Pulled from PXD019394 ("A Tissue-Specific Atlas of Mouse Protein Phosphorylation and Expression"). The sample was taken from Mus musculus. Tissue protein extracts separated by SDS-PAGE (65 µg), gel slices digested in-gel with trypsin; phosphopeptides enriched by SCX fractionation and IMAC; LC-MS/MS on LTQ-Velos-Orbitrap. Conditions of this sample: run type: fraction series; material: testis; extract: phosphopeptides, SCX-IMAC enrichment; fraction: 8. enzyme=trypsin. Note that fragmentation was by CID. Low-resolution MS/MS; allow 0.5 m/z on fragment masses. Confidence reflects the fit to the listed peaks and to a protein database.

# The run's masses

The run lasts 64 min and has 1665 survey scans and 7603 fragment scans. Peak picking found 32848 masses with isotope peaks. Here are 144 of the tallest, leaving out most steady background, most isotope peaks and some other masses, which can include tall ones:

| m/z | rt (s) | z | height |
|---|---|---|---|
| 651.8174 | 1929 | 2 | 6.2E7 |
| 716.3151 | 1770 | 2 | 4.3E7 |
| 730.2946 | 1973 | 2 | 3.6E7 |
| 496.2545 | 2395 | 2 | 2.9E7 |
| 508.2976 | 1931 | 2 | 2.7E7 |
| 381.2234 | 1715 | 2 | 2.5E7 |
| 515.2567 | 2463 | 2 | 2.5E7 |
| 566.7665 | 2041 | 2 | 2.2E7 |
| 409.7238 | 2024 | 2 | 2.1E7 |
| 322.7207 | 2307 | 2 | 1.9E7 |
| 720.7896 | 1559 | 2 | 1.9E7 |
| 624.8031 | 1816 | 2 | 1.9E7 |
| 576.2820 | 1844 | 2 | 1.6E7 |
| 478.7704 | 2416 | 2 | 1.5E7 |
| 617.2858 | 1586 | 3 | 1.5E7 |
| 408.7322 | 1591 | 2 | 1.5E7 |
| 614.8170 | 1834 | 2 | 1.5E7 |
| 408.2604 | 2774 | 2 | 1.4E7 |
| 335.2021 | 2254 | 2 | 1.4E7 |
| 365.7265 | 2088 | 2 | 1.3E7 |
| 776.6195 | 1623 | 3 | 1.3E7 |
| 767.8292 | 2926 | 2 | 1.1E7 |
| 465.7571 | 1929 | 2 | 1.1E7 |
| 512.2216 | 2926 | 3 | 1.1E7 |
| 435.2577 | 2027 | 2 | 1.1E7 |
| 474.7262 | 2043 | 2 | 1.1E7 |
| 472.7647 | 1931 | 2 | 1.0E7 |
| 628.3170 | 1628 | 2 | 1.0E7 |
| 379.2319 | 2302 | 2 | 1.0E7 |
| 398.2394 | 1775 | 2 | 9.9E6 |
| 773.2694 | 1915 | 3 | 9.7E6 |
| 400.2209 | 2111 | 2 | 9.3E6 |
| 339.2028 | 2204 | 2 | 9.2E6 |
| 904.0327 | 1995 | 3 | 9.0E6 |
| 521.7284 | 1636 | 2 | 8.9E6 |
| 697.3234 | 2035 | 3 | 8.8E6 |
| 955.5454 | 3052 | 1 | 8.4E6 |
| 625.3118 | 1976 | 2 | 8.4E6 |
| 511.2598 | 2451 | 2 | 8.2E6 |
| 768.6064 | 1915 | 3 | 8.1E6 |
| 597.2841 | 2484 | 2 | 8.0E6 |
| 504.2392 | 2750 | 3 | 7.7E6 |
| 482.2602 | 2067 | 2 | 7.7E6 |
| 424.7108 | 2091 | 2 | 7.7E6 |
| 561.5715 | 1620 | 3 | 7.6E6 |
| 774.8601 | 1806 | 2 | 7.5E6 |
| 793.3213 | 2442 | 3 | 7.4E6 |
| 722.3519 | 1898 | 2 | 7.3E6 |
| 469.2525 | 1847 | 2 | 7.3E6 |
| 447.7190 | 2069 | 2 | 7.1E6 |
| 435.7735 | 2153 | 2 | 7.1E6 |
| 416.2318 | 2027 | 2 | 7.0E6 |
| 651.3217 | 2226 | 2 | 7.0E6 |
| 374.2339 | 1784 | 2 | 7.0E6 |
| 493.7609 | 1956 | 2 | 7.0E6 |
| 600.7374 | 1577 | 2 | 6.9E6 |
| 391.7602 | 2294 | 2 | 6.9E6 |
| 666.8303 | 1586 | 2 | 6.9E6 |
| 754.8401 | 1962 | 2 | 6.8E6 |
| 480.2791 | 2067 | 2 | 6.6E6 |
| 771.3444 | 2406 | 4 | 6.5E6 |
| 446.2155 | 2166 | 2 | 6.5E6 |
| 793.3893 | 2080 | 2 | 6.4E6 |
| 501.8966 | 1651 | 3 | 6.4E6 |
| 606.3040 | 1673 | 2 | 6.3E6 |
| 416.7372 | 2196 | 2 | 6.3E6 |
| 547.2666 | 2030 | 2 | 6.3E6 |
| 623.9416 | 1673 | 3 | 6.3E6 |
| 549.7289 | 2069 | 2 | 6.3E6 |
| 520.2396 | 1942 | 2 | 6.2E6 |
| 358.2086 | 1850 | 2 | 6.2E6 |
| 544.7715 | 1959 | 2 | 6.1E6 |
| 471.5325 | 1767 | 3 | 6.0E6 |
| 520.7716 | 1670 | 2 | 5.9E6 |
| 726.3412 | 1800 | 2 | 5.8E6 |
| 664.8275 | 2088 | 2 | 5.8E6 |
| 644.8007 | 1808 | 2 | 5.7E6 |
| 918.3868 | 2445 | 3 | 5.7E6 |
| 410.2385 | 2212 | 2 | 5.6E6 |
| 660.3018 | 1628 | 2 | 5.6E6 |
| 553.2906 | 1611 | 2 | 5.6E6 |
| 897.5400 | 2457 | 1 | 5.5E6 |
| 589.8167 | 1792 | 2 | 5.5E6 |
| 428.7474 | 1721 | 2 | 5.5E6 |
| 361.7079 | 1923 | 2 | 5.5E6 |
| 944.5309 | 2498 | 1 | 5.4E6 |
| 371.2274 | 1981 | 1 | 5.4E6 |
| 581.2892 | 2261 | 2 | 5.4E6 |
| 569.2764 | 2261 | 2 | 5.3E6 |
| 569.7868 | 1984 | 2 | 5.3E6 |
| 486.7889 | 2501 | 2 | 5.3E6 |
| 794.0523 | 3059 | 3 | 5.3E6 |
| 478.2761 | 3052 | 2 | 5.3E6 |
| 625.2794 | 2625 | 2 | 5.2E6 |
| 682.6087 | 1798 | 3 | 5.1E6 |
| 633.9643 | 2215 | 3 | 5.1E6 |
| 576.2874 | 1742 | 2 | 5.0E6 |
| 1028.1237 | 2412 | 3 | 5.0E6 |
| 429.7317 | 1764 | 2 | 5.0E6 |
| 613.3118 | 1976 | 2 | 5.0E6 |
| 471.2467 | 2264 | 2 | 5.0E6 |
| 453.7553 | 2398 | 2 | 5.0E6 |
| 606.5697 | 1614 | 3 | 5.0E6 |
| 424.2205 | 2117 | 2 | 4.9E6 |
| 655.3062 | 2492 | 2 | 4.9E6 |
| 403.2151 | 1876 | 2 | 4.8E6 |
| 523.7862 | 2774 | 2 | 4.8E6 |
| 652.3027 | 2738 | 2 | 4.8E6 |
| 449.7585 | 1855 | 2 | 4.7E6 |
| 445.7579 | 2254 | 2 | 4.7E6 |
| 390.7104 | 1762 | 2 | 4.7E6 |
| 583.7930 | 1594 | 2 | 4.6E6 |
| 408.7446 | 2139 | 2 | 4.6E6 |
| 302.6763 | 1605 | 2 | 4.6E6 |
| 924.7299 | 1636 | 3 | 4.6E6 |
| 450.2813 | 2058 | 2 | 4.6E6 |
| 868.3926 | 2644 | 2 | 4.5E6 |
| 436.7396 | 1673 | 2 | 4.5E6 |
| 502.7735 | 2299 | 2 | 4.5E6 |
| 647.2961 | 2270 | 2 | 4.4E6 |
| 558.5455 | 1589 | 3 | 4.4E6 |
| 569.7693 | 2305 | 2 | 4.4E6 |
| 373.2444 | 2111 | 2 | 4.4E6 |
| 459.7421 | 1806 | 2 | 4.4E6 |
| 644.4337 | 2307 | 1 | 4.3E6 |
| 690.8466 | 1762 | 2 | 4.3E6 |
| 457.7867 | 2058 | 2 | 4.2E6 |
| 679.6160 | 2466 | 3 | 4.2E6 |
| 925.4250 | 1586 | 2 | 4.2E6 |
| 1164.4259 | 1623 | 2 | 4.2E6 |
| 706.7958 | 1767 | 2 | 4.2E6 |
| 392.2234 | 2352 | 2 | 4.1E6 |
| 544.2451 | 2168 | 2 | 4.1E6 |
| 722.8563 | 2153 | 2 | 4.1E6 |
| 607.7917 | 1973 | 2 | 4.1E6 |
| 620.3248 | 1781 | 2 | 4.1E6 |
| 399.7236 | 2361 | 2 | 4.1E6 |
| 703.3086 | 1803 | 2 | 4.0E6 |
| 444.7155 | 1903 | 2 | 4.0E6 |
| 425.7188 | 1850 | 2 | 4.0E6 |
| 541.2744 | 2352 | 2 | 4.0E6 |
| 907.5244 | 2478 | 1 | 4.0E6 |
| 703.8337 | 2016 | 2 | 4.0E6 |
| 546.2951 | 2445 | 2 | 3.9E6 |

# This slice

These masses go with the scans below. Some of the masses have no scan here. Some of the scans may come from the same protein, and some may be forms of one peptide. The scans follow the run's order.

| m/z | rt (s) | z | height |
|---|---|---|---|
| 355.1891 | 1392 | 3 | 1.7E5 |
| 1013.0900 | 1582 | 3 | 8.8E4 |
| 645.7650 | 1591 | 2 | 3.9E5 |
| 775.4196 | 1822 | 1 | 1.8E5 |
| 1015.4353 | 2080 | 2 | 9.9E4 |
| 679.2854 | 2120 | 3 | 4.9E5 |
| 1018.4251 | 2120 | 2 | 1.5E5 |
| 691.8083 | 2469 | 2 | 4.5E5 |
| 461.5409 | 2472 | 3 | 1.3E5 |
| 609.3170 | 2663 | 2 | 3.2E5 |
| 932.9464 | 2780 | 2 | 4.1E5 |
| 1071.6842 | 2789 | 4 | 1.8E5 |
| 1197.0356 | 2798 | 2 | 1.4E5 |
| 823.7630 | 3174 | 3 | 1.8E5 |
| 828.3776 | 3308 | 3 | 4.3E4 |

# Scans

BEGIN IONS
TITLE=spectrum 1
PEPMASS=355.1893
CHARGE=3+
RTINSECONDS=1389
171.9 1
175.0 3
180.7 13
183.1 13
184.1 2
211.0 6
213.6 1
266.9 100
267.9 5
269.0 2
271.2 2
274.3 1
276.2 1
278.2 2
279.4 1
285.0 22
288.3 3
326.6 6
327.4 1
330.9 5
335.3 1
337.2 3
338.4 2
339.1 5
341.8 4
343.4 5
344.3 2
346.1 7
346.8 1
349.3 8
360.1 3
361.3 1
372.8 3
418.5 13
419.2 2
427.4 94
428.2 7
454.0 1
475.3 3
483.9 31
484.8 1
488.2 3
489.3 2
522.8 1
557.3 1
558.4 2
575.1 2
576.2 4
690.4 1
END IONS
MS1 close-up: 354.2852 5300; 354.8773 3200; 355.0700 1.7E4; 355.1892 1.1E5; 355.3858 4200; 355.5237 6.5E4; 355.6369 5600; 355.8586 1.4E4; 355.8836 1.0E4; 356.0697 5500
Peak assignments: [(175.0, "y1"), (360.1, "y3"), (180.7, "y3++"), (576.2, "y5"), (427.4, "y7++"), (483.9, "y8++"), (211.0, "b2"), (488.2, "b4"), (575.1, "b5"), (183.1, "a2"), (285.0, "y7+++ or y2-H2O"), (418.5, "y7-H2O++ or y7-NH3++"), (349.3, "prec-H2O+++")]
Matches:
#1 PIYNSEGKR: firm

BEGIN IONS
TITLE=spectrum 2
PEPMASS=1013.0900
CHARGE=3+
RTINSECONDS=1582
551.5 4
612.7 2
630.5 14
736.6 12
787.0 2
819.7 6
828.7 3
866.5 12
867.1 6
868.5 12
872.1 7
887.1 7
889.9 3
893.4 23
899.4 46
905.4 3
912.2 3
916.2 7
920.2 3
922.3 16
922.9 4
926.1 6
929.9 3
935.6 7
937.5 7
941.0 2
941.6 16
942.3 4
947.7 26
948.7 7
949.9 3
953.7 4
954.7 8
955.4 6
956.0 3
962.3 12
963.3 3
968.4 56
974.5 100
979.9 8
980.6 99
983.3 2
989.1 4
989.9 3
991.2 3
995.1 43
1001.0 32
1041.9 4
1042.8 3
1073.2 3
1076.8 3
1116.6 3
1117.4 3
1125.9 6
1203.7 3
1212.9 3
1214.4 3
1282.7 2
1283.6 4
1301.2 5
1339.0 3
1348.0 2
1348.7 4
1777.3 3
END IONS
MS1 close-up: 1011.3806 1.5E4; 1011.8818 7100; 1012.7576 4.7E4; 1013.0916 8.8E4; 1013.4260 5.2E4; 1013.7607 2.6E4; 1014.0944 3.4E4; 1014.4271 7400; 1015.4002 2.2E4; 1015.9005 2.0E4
Peak assignments: [(630.5, "y13++"), (736.6, "y15++"), (868.5, "y17++"), (912.2, "y18++"), (899.4, "y27+++"), (1214.4, "b12"), (968.4, "b19++"), (941.0, "y19-H3PO4++"), (922.3, "y28-H3PO4+++"), (1283.6, "b13-H2O"), (995.1, "b20-H2O++"), (893.4, "y27-H2O+++ or y27-NH3+++"), (980.6, "prec-H3PO4+++")]
Matches:
#1 SSS(ph)PSSSSSPSRSPS(ph)PDSAASRPQSSPGSK as its M+1 isotope: speculative
#2 SSS(ph)PSSSSSPSRS(ph)PSPDSAASRPQSSPGSK as its M+1 isotope: speculative
#3 SSS(ph)PSSSSS(ph)PSRSPSPDSAASRPQSSPGSK as its M+1 isotope: speculative
#4 S(ph)SSPSSSSSPSRSPS(ph)PDSAASRPQSSPGSK as its M+1 isotope: speculative
Same sequence; the site is what is uncertain.

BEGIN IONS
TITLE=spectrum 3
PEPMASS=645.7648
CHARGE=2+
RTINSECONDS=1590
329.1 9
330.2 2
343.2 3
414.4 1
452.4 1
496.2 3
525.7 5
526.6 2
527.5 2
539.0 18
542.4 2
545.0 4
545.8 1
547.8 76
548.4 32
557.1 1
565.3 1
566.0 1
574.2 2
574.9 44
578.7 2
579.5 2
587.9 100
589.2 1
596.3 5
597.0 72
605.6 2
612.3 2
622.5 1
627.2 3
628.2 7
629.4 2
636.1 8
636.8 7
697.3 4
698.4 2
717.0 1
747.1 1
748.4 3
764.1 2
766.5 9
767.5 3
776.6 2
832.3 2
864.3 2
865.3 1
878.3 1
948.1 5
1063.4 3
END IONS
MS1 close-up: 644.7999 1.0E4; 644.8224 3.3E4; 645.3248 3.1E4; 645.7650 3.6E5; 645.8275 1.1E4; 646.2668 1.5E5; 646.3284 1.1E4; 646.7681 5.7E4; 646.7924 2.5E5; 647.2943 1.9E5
Peak assignments: [(329.1, "y3"), (496.2, "y4"), (1063.4, "y9"), (343.2, "b3"), (527.5, "b5"), (628.2, "b6"), (697.3, "b7-H3PO4"), (864.3, "b8-H3PO4"), (597.0, "prec-H3PO4++"), (636.8, "prec-H2O++"), (698.4, "b7-H3PO4 iso1"), (865.3, "b8-H3PO4 iso1")]
Matches:
#1 RADALTS(ph)S(ph)PGR: good

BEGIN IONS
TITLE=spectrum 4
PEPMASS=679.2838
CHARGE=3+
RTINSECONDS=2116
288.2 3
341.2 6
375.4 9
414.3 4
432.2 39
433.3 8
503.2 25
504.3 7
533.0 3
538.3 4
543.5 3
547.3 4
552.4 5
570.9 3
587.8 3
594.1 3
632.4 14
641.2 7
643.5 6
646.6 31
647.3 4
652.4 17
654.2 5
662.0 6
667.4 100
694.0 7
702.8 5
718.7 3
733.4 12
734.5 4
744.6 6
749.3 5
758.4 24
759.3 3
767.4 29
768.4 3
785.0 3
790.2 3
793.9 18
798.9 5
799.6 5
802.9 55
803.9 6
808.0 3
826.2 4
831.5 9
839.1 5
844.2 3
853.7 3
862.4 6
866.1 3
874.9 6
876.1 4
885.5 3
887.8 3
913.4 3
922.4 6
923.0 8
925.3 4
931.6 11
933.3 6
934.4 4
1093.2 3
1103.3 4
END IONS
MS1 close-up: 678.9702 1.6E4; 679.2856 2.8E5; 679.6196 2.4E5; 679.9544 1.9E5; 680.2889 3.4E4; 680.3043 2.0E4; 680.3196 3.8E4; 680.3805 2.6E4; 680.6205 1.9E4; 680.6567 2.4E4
Peak assignments: [(288.2, "y2"), (375.4, "y3"), (432.2, "y4"), (503.2, "y5"), (632.4, "y6"), (733.4, "y7"), (862.4, "y8"), (547.3, "y10++"), (885.5, "y16++"), (844.2, "b7"), (1103.3, "b9"), (652.4, "b11++"), (702.8, "b12++"), (767.4, "b13++"), (802.9, "b14++"), (831.5, "b15++"), (874.9, "b16++"), (931.6, "b17++"), (414.3, "y4-H2O"), (758.4, "b13-H2O++"), (793.9, "b14-H2O++"), (646.6, "prec-H3PO4+++"), (433.3, "y4 iso1"), (504.3, "y5 iso1"), (734.5, "y7 iso1")]
Matches:
#1 EHPS(ph)PESVC(cam)AETEAGSIR: good
#2 EHPSPES(ph)VC(cam)AETEAGSIR: speculative
Same sequence; the site is what is uncertain.

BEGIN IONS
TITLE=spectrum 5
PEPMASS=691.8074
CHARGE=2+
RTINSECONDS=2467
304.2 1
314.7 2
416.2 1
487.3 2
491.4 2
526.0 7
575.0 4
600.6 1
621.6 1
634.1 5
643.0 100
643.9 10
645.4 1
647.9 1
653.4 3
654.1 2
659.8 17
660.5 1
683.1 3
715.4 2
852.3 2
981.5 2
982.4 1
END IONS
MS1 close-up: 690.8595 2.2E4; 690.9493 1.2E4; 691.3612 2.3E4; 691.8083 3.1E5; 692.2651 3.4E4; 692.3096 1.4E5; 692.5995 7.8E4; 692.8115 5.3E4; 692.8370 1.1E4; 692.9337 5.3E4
Peak assignments: [(416.2, "y3"), (852.3, "y7"), (981.5, "y8"), (575.0, "y9++"), (526.0, "y9-H3PO4++"), (304.2, "b3-H3PO4"), (643.0, "prec-H3PO4++"), (982.4, "y8 iso1")]
Matches:
#1 SFS(ph)EHDLAQLR: good
#2 S(ph)FSEHDLAQLR: speculative
Same sequence; the site is what is uncertain.

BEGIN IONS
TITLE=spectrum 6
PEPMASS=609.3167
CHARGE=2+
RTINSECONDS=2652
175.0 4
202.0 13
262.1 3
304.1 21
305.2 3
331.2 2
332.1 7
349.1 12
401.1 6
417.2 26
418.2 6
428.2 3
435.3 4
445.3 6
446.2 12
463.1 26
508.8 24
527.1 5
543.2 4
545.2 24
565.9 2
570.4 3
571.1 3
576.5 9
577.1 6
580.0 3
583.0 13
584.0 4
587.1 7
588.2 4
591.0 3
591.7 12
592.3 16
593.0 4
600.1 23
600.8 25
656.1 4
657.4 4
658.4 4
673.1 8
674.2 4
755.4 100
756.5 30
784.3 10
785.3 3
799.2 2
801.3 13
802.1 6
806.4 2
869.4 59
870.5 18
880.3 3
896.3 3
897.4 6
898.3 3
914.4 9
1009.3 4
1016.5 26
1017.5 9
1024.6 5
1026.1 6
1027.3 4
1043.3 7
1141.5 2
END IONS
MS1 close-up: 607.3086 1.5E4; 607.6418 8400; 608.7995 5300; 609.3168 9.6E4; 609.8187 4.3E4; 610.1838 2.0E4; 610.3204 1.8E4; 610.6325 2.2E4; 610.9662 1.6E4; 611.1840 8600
Peak assignments: [(175.0, "y1"), (304.1, "y2"), (417.2, "y3"), (545.2, "y4"), (755.4, "y6"), (869.4, "y7"), (1016.5, "y8"), (508.8, "y8++"), (565.9, "y9++"), (202.0, "b2"), (349.1, "b3"), (463.1, "b4"), (673.1, "b6"), (801.3, "b7"), (914.4, "b8"), (1043.3, "b9"), (331.2, "b3-H2O"), (332.1, "b3-NH3"), (446.2, "b4-NH3"), (543.2, "b5-NH3"), (784.3, "b7-NH3"), (896.3, "b8-H2O"), (897.4, "b8-NH3"), (600.1, "prec-H2O++"), (418.2, "y3 iso1"), (674.2, "b6 iso1"), (756.5, "y6 iso1"), (785.3, "b7-NH3 iso1"), (802.1, "b7 iso1"), (870.5, "y7 iso1"), (898.3, "b8-NH3 iso1"), (1017.5, "y8 iso1")]
Matches:
#1 SNFNPLQIER: firm

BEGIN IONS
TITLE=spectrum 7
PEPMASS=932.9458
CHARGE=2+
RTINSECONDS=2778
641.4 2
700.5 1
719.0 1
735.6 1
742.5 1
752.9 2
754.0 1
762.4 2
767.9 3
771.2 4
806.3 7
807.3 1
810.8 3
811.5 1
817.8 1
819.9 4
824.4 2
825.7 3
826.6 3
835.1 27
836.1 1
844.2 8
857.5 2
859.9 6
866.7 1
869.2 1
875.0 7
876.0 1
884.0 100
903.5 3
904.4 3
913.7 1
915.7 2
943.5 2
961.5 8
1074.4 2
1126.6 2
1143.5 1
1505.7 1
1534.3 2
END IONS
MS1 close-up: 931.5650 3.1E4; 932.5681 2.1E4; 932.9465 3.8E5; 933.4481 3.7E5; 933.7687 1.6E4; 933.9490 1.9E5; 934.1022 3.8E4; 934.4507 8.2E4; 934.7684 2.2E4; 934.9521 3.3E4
Peak assignments: [(961.5, "y8"), (825.7, "y13++"), (904.4, "b7"), (859.9, "b14++"), (1143.5, "y10-H3PO4"), (806.3, "b7-H3PO4"), (903.5, "b8-H3PO4"), (1505.7, "b13-H3PO4"), (810.8, "b14-H3PO4++"), (884.0, "prec-H3PO4++"), (807.3, "b7-H3PO4 iso1")]
Matches:
#1 SQS(ph)LKS(ph)IPEKFVVDK: tentative
#2 S(ph)QSLKS(ph)IPEKFVVDK: speculative
#3 S(ph)QS(ph)LKSIPEKFVVDK: speculative
Same sequence; the site is what is uncertain.

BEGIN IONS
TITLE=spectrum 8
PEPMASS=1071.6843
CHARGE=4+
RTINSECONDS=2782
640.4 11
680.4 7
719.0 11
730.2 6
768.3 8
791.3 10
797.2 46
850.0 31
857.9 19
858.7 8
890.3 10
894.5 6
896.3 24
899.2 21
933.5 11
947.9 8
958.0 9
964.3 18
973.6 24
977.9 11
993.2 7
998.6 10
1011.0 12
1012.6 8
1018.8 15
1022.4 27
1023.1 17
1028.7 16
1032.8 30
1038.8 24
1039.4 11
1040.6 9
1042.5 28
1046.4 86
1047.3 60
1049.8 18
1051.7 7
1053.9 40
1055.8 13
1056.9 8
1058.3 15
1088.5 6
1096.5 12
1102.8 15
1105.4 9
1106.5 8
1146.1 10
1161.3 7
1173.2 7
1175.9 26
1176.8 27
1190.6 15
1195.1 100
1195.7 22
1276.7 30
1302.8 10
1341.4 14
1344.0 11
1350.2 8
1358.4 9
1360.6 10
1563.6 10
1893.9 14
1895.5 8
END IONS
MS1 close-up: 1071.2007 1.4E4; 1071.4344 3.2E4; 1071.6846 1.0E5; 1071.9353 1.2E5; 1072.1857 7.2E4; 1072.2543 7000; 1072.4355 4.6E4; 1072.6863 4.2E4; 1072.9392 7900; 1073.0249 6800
Peak assignments: [(640.4, "y6"), (890.3, "y8"), (1046.4, "y19++"), (1102.8, "y20++"), (1195.1, "y22++"), (797.2, "y22+++"), (1276.7, "y23++"), (894.5, "y24+++"), (680.4, "b12++"), (1360.6, "b24++"), (899.2, "b16-H3PO4++"), (1341.4, "y24++ or b12-H2O"), (1563.6, "y14 or y28++")]
Matches:
#1 HPFAPTS(ph)TAS(ph)SDNEEYPSLPDNSDSTMKEPSYSFSSGR as its M+1 isotope: speculative
#2 HPFAPTS(ph)TASS(ph)DNEEYPSLPDNSDSTMKEPSYSFSSGR as its M+1 isotope: speculative
#3 HPFAPTSTAS(ph)S(ph)DNEEYPSLPDNSDSTMKEPSYSFSSGR as its M+1 isotope: speculative
#4 HPFAPT(ph)STAS(ph)SDNEEYPSLPDNSDSTMKEPSYSFSSGR as its M+1 isotope: speculative
Same sequence; the site is what is uncertain.

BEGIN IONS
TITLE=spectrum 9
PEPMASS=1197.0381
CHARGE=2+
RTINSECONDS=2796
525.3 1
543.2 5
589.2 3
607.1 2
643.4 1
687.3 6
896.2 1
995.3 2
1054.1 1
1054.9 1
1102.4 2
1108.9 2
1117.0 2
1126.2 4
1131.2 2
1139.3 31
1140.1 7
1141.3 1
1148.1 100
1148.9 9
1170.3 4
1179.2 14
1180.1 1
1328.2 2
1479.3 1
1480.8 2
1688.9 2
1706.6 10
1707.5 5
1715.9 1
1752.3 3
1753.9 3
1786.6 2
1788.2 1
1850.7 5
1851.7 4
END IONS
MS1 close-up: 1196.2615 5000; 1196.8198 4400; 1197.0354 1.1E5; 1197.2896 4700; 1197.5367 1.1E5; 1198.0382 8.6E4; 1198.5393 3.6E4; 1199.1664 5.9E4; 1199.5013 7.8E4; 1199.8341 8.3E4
Peak assignments: [(543.2, "y5"), (1706.6, "y15"), (687.3, "b5"), (1850.7, "b15"), (589.2, "b5-H3PO4"), (1148.1, "prec-H3PO4++"), (1707.5, "y15 iso1"), (1851.7, "b15 iso1")]
Matches:
#1 TRS(ph)FDNLTTTC(cam)ENMVPLASR: speculative
#2 TRSFDNLTTT(ph)C(cam)ENMVPLASR: speculative
#3 TRSFDNLT(ph)TTC(cam)ENMVPLASR: speculative
#4 TRSFDNLTT(ph)TC(cam)ENMVPLASR: speculative
Same sequence; the site is what is uncertain.

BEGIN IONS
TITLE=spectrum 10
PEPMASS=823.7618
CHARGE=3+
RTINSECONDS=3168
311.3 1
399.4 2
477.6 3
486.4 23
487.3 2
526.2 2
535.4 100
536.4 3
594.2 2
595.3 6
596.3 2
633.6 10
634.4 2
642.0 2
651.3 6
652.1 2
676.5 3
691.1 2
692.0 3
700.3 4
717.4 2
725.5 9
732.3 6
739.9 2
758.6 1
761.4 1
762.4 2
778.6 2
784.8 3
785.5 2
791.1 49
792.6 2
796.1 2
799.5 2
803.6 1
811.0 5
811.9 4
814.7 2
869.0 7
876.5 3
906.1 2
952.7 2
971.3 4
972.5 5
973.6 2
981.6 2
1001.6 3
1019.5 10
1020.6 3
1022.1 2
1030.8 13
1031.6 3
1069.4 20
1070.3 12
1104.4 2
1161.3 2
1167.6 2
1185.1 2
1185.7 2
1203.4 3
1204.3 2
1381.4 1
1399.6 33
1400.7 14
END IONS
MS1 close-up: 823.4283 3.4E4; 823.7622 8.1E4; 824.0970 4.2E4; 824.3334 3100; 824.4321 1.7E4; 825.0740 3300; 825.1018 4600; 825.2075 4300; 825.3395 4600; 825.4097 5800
Peak assignments: [(595.3, "y5"), (972.5, "y8"), (1069.4, "y9"), (535.4, "y9++"), (633.6, "y11++"), (725.5, "y13++"), (869.0, "y16++"), (1030.8, "y19++"), (732.3, "b6"), (1019.5, "b9"), (1203.4, "b11"), (1399.6, "b13"), (971.3, "y9-H3PO4"), (1167.6, "y11-H3PO4"), (876.5, "y17-H3PO4++"), (1001.6, "b9-H2O"), (651.3, "b13-H3PO4++"), (486.4, "y9-H3PO4++ or y8++"), (791.1, "prec-H3PO4+++"), (596.3, "y5 iso1"), (973.6, "y8 iso1"), (1020.6, "b9 iso1"), (1070.3, "y9 iso1"), (1204.3, "b11 iso1"), (1400.7, "b13 iso1")]
Matches:
#1 KLS(ph)PLISSLPSPVPPLS(ph)PVHSR as its M+1 isotope: firm

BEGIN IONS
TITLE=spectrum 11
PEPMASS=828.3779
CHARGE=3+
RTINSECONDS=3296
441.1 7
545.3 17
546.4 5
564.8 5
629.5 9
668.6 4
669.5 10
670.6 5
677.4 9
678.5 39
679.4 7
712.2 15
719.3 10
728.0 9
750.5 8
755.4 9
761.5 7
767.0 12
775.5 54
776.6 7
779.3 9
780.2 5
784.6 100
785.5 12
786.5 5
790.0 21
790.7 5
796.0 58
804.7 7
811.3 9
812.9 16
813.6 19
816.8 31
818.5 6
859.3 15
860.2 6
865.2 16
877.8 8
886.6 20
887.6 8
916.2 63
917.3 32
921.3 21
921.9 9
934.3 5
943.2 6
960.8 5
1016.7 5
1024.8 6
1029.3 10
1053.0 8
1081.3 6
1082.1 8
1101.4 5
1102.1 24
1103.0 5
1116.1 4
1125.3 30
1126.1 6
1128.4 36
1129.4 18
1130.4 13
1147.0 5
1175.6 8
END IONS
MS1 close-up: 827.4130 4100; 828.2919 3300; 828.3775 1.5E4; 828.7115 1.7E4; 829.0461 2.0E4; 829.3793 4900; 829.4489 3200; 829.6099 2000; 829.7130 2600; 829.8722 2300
Peak assignments: [(545.3, "y4"), (712.2, "y5"), (859.3, "y6"), (916.2, "y7"), (1029.3, "y8"), (1130.4, "y9"), (678.5, "y11++"), (816.8, "y13++"), (865.2, "y14++"), (1125.3, "y18++"), (755.4, "b6"), (1128.4, "b9"), (564.8, "b9++"), (677.4, "b11++"), (728.0, "b12++"), (784.6, "b13++"), (812.9, "b14++"), (886.6, "b15++"), (775.5, "b13-H2O++"), (1053.0, "b18-H2O++"), (719.3, "b12-NH3++ or b12-H2O++"), (796.0, "prec-H3PO4+++"), (546.4, "y4 iso1"), (860.2, "y6 iso1"), (917.3, "y7 iso1"), (1129.4, "b9 iso1")]
Matches:
#1 SFSNYRPFEPQTLGFS(ph)PSWR: firm

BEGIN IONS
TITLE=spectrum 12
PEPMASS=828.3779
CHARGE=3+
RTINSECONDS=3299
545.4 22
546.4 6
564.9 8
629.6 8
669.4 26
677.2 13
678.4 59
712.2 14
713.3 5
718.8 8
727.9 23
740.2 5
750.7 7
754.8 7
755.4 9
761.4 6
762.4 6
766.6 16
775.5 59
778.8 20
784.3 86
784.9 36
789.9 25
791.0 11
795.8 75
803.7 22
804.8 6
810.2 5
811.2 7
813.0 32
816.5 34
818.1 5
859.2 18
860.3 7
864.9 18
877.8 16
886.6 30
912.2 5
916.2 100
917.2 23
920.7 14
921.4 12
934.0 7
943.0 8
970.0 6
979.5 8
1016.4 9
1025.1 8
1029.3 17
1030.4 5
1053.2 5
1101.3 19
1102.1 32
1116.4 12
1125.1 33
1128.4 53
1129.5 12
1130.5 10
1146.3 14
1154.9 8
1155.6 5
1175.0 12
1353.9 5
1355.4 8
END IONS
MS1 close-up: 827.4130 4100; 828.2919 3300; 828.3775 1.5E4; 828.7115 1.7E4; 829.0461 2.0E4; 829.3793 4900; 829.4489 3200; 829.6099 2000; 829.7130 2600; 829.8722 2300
Same precursor as scan 11 and at about the same time. The peaks in common include that scan's y5, y6, y7, y8, y11++, y13++, y14++ and y18++.
Peak assignments: [(712.2, "y5"), (859.2, "y6"), (916.2, "y7"), (1029.3, "y8"), (1355.4, "y11"), (678.4, "y11++"), (816.5, "y13++"), (864.9, "y14++"), (943.0, "y15++"), (1125.1, "y18++"), (755.4, "b6"), (1128.4, "b9"), (677.2, "b11++"), (727.9, "b12++"), (784.3, "b13++"), (813.0, "b14++"), (886.6, "b15++"), (1154.9, "b19++"), (761.4, "y6-H3PO4"), (934.0, "y15-H2O++"), (718.8, "b12-H2O++"), (775.5, "b13-H2O++"), (803.7, "b14-H2O++"), (921.4, "b16-H3PO4++"), (877.8, "b15-NH3++ or b15-H2O++"), (795.8, "prec-H3PO4+++"), (713.3, "y5 iso1"), (860.3, "y6 iso1"), (917.2, "y7 iso1"), (1030.4, "y8 iso1"), (1129.5, "b9 iso1")]
Matches:
#1 SFSNYRPFEPQTLGFS(ph)PSWR: firm

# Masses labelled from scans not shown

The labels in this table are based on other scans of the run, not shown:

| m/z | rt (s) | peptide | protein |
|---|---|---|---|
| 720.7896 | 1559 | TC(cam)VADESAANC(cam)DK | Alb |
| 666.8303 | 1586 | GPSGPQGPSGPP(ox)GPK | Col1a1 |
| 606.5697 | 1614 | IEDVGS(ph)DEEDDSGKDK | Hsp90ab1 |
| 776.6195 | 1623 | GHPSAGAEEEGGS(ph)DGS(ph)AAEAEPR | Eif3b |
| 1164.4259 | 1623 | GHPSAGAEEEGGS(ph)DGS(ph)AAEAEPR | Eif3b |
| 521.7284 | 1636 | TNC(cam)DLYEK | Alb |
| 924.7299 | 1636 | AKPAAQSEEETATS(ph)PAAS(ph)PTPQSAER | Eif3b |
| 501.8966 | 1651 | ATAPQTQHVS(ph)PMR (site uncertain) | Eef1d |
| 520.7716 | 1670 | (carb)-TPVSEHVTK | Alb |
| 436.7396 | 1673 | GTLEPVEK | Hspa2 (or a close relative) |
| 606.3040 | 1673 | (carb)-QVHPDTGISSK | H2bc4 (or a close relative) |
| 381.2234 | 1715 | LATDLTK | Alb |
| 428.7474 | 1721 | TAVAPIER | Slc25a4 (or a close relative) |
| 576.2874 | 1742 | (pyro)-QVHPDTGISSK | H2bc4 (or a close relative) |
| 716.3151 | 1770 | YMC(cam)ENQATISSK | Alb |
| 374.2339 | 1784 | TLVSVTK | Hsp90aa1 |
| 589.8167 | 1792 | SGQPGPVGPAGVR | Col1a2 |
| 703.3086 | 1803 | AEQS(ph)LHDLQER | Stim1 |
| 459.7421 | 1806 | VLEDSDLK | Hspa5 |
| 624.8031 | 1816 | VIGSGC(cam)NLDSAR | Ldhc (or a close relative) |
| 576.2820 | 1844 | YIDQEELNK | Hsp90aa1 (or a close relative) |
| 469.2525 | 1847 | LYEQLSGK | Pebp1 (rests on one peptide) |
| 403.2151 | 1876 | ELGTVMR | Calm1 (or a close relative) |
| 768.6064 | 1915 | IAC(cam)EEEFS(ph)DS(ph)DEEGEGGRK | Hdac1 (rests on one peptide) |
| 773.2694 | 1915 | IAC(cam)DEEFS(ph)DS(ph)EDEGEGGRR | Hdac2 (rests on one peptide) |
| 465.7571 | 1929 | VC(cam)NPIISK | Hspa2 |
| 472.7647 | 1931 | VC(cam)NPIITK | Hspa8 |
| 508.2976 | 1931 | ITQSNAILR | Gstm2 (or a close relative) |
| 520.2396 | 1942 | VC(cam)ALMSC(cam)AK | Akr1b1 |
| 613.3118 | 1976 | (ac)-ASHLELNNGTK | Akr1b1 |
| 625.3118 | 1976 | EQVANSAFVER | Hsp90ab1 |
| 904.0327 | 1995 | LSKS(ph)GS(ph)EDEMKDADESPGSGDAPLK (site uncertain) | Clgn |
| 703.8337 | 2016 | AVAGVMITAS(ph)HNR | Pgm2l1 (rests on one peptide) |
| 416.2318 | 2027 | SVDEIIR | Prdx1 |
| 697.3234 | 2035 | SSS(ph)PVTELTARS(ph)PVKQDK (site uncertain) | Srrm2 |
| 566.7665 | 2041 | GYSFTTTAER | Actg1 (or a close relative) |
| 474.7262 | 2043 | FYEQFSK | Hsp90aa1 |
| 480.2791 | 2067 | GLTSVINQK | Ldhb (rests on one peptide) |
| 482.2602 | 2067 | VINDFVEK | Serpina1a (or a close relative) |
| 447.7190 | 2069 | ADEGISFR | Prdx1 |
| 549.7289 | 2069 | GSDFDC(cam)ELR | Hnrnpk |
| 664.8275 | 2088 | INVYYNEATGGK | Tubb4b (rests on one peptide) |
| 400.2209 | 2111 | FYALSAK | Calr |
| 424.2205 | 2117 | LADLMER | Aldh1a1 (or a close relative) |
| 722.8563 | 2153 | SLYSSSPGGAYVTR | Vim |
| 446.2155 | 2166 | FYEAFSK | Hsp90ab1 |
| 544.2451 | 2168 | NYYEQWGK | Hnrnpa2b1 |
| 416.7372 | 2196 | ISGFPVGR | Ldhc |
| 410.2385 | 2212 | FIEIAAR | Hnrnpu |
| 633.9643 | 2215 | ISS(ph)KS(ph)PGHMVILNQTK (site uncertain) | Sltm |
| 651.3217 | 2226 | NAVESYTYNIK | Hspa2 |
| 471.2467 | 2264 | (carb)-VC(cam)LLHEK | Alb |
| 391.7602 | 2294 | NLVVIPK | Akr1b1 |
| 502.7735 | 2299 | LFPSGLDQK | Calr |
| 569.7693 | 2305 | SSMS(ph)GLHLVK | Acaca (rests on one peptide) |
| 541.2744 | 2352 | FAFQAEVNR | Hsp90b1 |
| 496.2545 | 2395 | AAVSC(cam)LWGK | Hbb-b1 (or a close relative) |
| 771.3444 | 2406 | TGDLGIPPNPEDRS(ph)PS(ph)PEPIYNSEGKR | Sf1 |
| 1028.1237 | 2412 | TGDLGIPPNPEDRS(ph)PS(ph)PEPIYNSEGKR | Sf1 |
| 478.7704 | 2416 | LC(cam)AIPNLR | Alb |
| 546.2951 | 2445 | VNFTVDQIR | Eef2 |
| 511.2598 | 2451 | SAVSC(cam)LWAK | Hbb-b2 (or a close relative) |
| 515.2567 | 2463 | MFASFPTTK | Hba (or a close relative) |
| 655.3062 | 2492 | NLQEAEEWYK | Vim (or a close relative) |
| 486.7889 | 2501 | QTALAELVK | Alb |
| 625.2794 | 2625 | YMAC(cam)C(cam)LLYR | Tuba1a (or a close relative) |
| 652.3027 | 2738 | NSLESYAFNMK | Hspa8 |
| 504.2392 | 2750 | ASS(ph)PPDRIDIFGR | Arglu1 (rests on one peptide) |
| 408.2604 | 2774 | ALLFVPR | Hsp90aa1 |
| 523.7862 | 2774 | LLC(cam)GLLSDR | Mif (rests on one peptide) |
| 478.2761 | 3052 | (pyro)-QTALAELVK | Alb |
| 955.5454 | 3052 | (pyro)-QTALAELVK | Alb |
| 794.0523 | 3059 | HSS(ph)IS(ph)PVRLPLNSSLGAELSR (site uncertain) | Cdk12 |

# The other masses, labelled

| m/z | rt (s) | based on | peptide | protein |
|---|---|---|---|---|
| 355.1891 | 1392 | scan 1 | PIYNSEGKR | Sf1 |
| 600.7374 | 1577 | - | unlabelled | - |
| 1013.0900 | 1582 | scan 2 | SSS(ph)PSSSSSPSRSPS(ph)PDSAASRPQSSPGSK as its M+1 isotope (only a guess) | Acin1, if the peptide is right |
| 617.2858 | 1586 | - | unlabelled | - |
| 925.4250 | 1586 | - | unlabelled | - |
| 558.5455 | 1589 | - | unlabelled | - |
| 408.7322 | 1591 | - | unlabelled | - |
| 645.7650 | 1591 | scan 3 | RADALTS(ph)S(ph)PGR | Mcm2 |
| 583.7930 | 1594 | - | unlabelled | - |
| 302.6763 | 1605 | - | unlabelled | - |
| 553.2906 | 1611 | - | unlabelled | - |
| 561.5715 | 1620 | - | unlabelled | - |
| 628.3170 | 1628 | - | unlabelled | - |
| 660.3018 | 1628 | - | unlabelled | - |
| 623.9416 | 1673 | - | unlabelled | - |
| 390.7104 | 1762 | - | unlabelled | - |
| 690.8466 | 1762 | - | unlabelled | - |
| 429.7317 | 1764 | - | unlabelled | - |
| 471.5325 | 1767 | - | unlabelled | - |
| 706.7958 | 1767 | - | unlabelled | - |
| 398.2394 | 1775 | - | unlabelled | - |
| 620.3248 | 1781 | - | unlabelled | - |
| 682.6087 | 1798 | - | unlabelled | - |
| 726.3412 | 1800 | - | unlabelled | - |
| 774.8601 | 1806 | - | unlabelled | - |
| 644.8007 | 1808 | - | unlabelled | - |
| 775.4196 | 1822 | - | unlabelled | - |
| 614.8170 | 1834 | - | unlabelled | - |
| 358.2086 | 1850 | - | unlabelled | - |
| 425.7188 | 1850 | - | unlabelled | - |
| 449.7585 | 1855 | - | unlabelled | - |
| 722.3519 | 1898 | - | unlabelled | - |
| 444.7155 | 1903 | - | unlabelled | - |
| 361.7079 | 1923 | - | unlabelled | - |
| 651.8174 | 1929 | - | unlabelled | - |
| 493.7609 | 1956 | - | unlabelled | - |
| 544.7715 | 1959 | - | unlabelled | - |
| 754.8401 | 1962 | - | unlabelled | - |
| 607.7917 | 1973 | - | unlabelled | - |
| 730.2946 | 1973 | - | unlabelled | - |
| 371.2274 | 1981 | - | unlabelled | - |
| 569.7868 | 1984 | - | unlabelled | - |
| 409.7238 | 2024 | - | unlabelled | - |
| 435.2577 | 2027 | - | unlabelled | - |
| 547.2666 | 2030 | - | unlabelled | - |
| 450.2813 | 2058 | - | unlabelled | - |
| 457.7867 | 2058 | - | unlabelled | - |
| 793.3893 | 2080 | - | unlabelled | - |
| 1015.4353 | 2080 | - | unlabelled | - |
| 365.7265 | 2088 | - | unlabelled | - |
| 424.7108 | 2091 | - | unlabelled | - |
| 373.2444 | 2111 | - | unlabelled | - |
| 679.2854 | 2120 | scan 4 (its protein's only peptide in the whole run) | EHPS(ph)PESVC(cam)AETEAGSIR (site uncertain) | Uncharacterized protein CXorf49 homolog (Q9D454) (rests on one peptide) |
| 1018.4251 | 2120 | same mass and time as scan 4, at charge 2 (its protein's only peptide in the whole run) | EHPS(ph)PESVC(cam)AETEAGSIR (site uncertain) | Uncharacterized protein CXorf49 homolog (Q9D454) (rests on one peptide) |
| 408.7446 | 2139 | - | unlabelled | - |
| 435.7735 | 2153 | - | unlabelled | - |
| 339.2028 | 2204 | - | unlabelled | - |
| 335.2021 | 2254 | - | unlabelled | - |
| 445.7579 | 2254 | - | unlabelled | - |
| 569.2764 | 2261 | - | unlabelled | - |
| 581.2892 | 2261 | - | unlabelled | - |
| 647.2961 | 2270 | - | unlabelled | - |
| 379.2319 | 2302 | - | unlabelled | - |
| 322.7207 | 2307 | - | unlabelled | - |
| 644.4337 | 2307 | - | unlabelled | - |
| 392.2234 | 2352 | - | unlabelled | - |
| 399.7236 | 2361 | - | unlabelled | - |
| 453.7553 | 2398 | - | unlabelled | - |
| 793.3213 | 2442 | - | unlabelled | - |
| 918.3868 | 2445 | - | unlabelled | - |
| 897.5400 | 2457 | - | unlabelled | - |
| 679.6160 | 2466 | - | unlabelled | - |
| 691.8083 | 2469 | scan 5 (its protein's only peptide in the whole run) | SFS(ph)EHDLAQLR (site uncertain) | Spire2 (rests on one peptide) |
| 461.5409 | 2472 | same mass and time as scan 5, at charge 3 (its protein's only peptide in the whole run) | SFS(ph)EHDLAQLR (site uncertain) | Spire2 (rests on one peptide) |
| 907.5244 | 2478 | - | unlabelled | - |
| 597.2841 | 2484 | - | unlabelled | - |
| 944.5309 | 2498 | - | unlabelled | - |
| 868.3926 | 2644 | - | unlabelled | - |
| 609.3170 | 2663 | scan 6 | SNFNPLQIER | Akr1b1 |
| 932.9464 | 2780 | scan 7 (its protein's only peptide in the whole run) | SQS(ph)LKS(ph)IPEKFVVDK (site uncertain) | Lrrc8c (rests on one peptide) |
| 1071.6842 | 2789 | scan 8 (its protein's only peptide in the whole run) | HPFAPTS(ph)TAS(ph)SDNEEYPSLPDNSDSTMKEPSYSFSSGR as its M+1 isotope (only a guess) | Enthd1, if the peptide is right (rests on one peptide) |
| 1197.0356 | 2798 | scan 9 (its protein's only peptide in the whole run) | TRS(ph)FDNLTTTC(cam)ENMVPLASR (only a guess) | Mtmr3, if the peptide is right (rests on one peptide) |
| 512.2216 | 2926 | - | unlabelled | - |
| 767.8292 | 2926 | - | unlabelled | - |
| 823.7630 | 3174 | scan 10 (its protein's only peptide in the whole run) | KLS(ph)PLISSLPSPVPPLS(ph)PVHSR as its M+1 isotope | Aff1 (rests on one peptide) |
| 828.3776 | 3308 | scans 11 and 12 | SFSNYRPFEPQTLGFS(ph)PSWR | Sephs2 |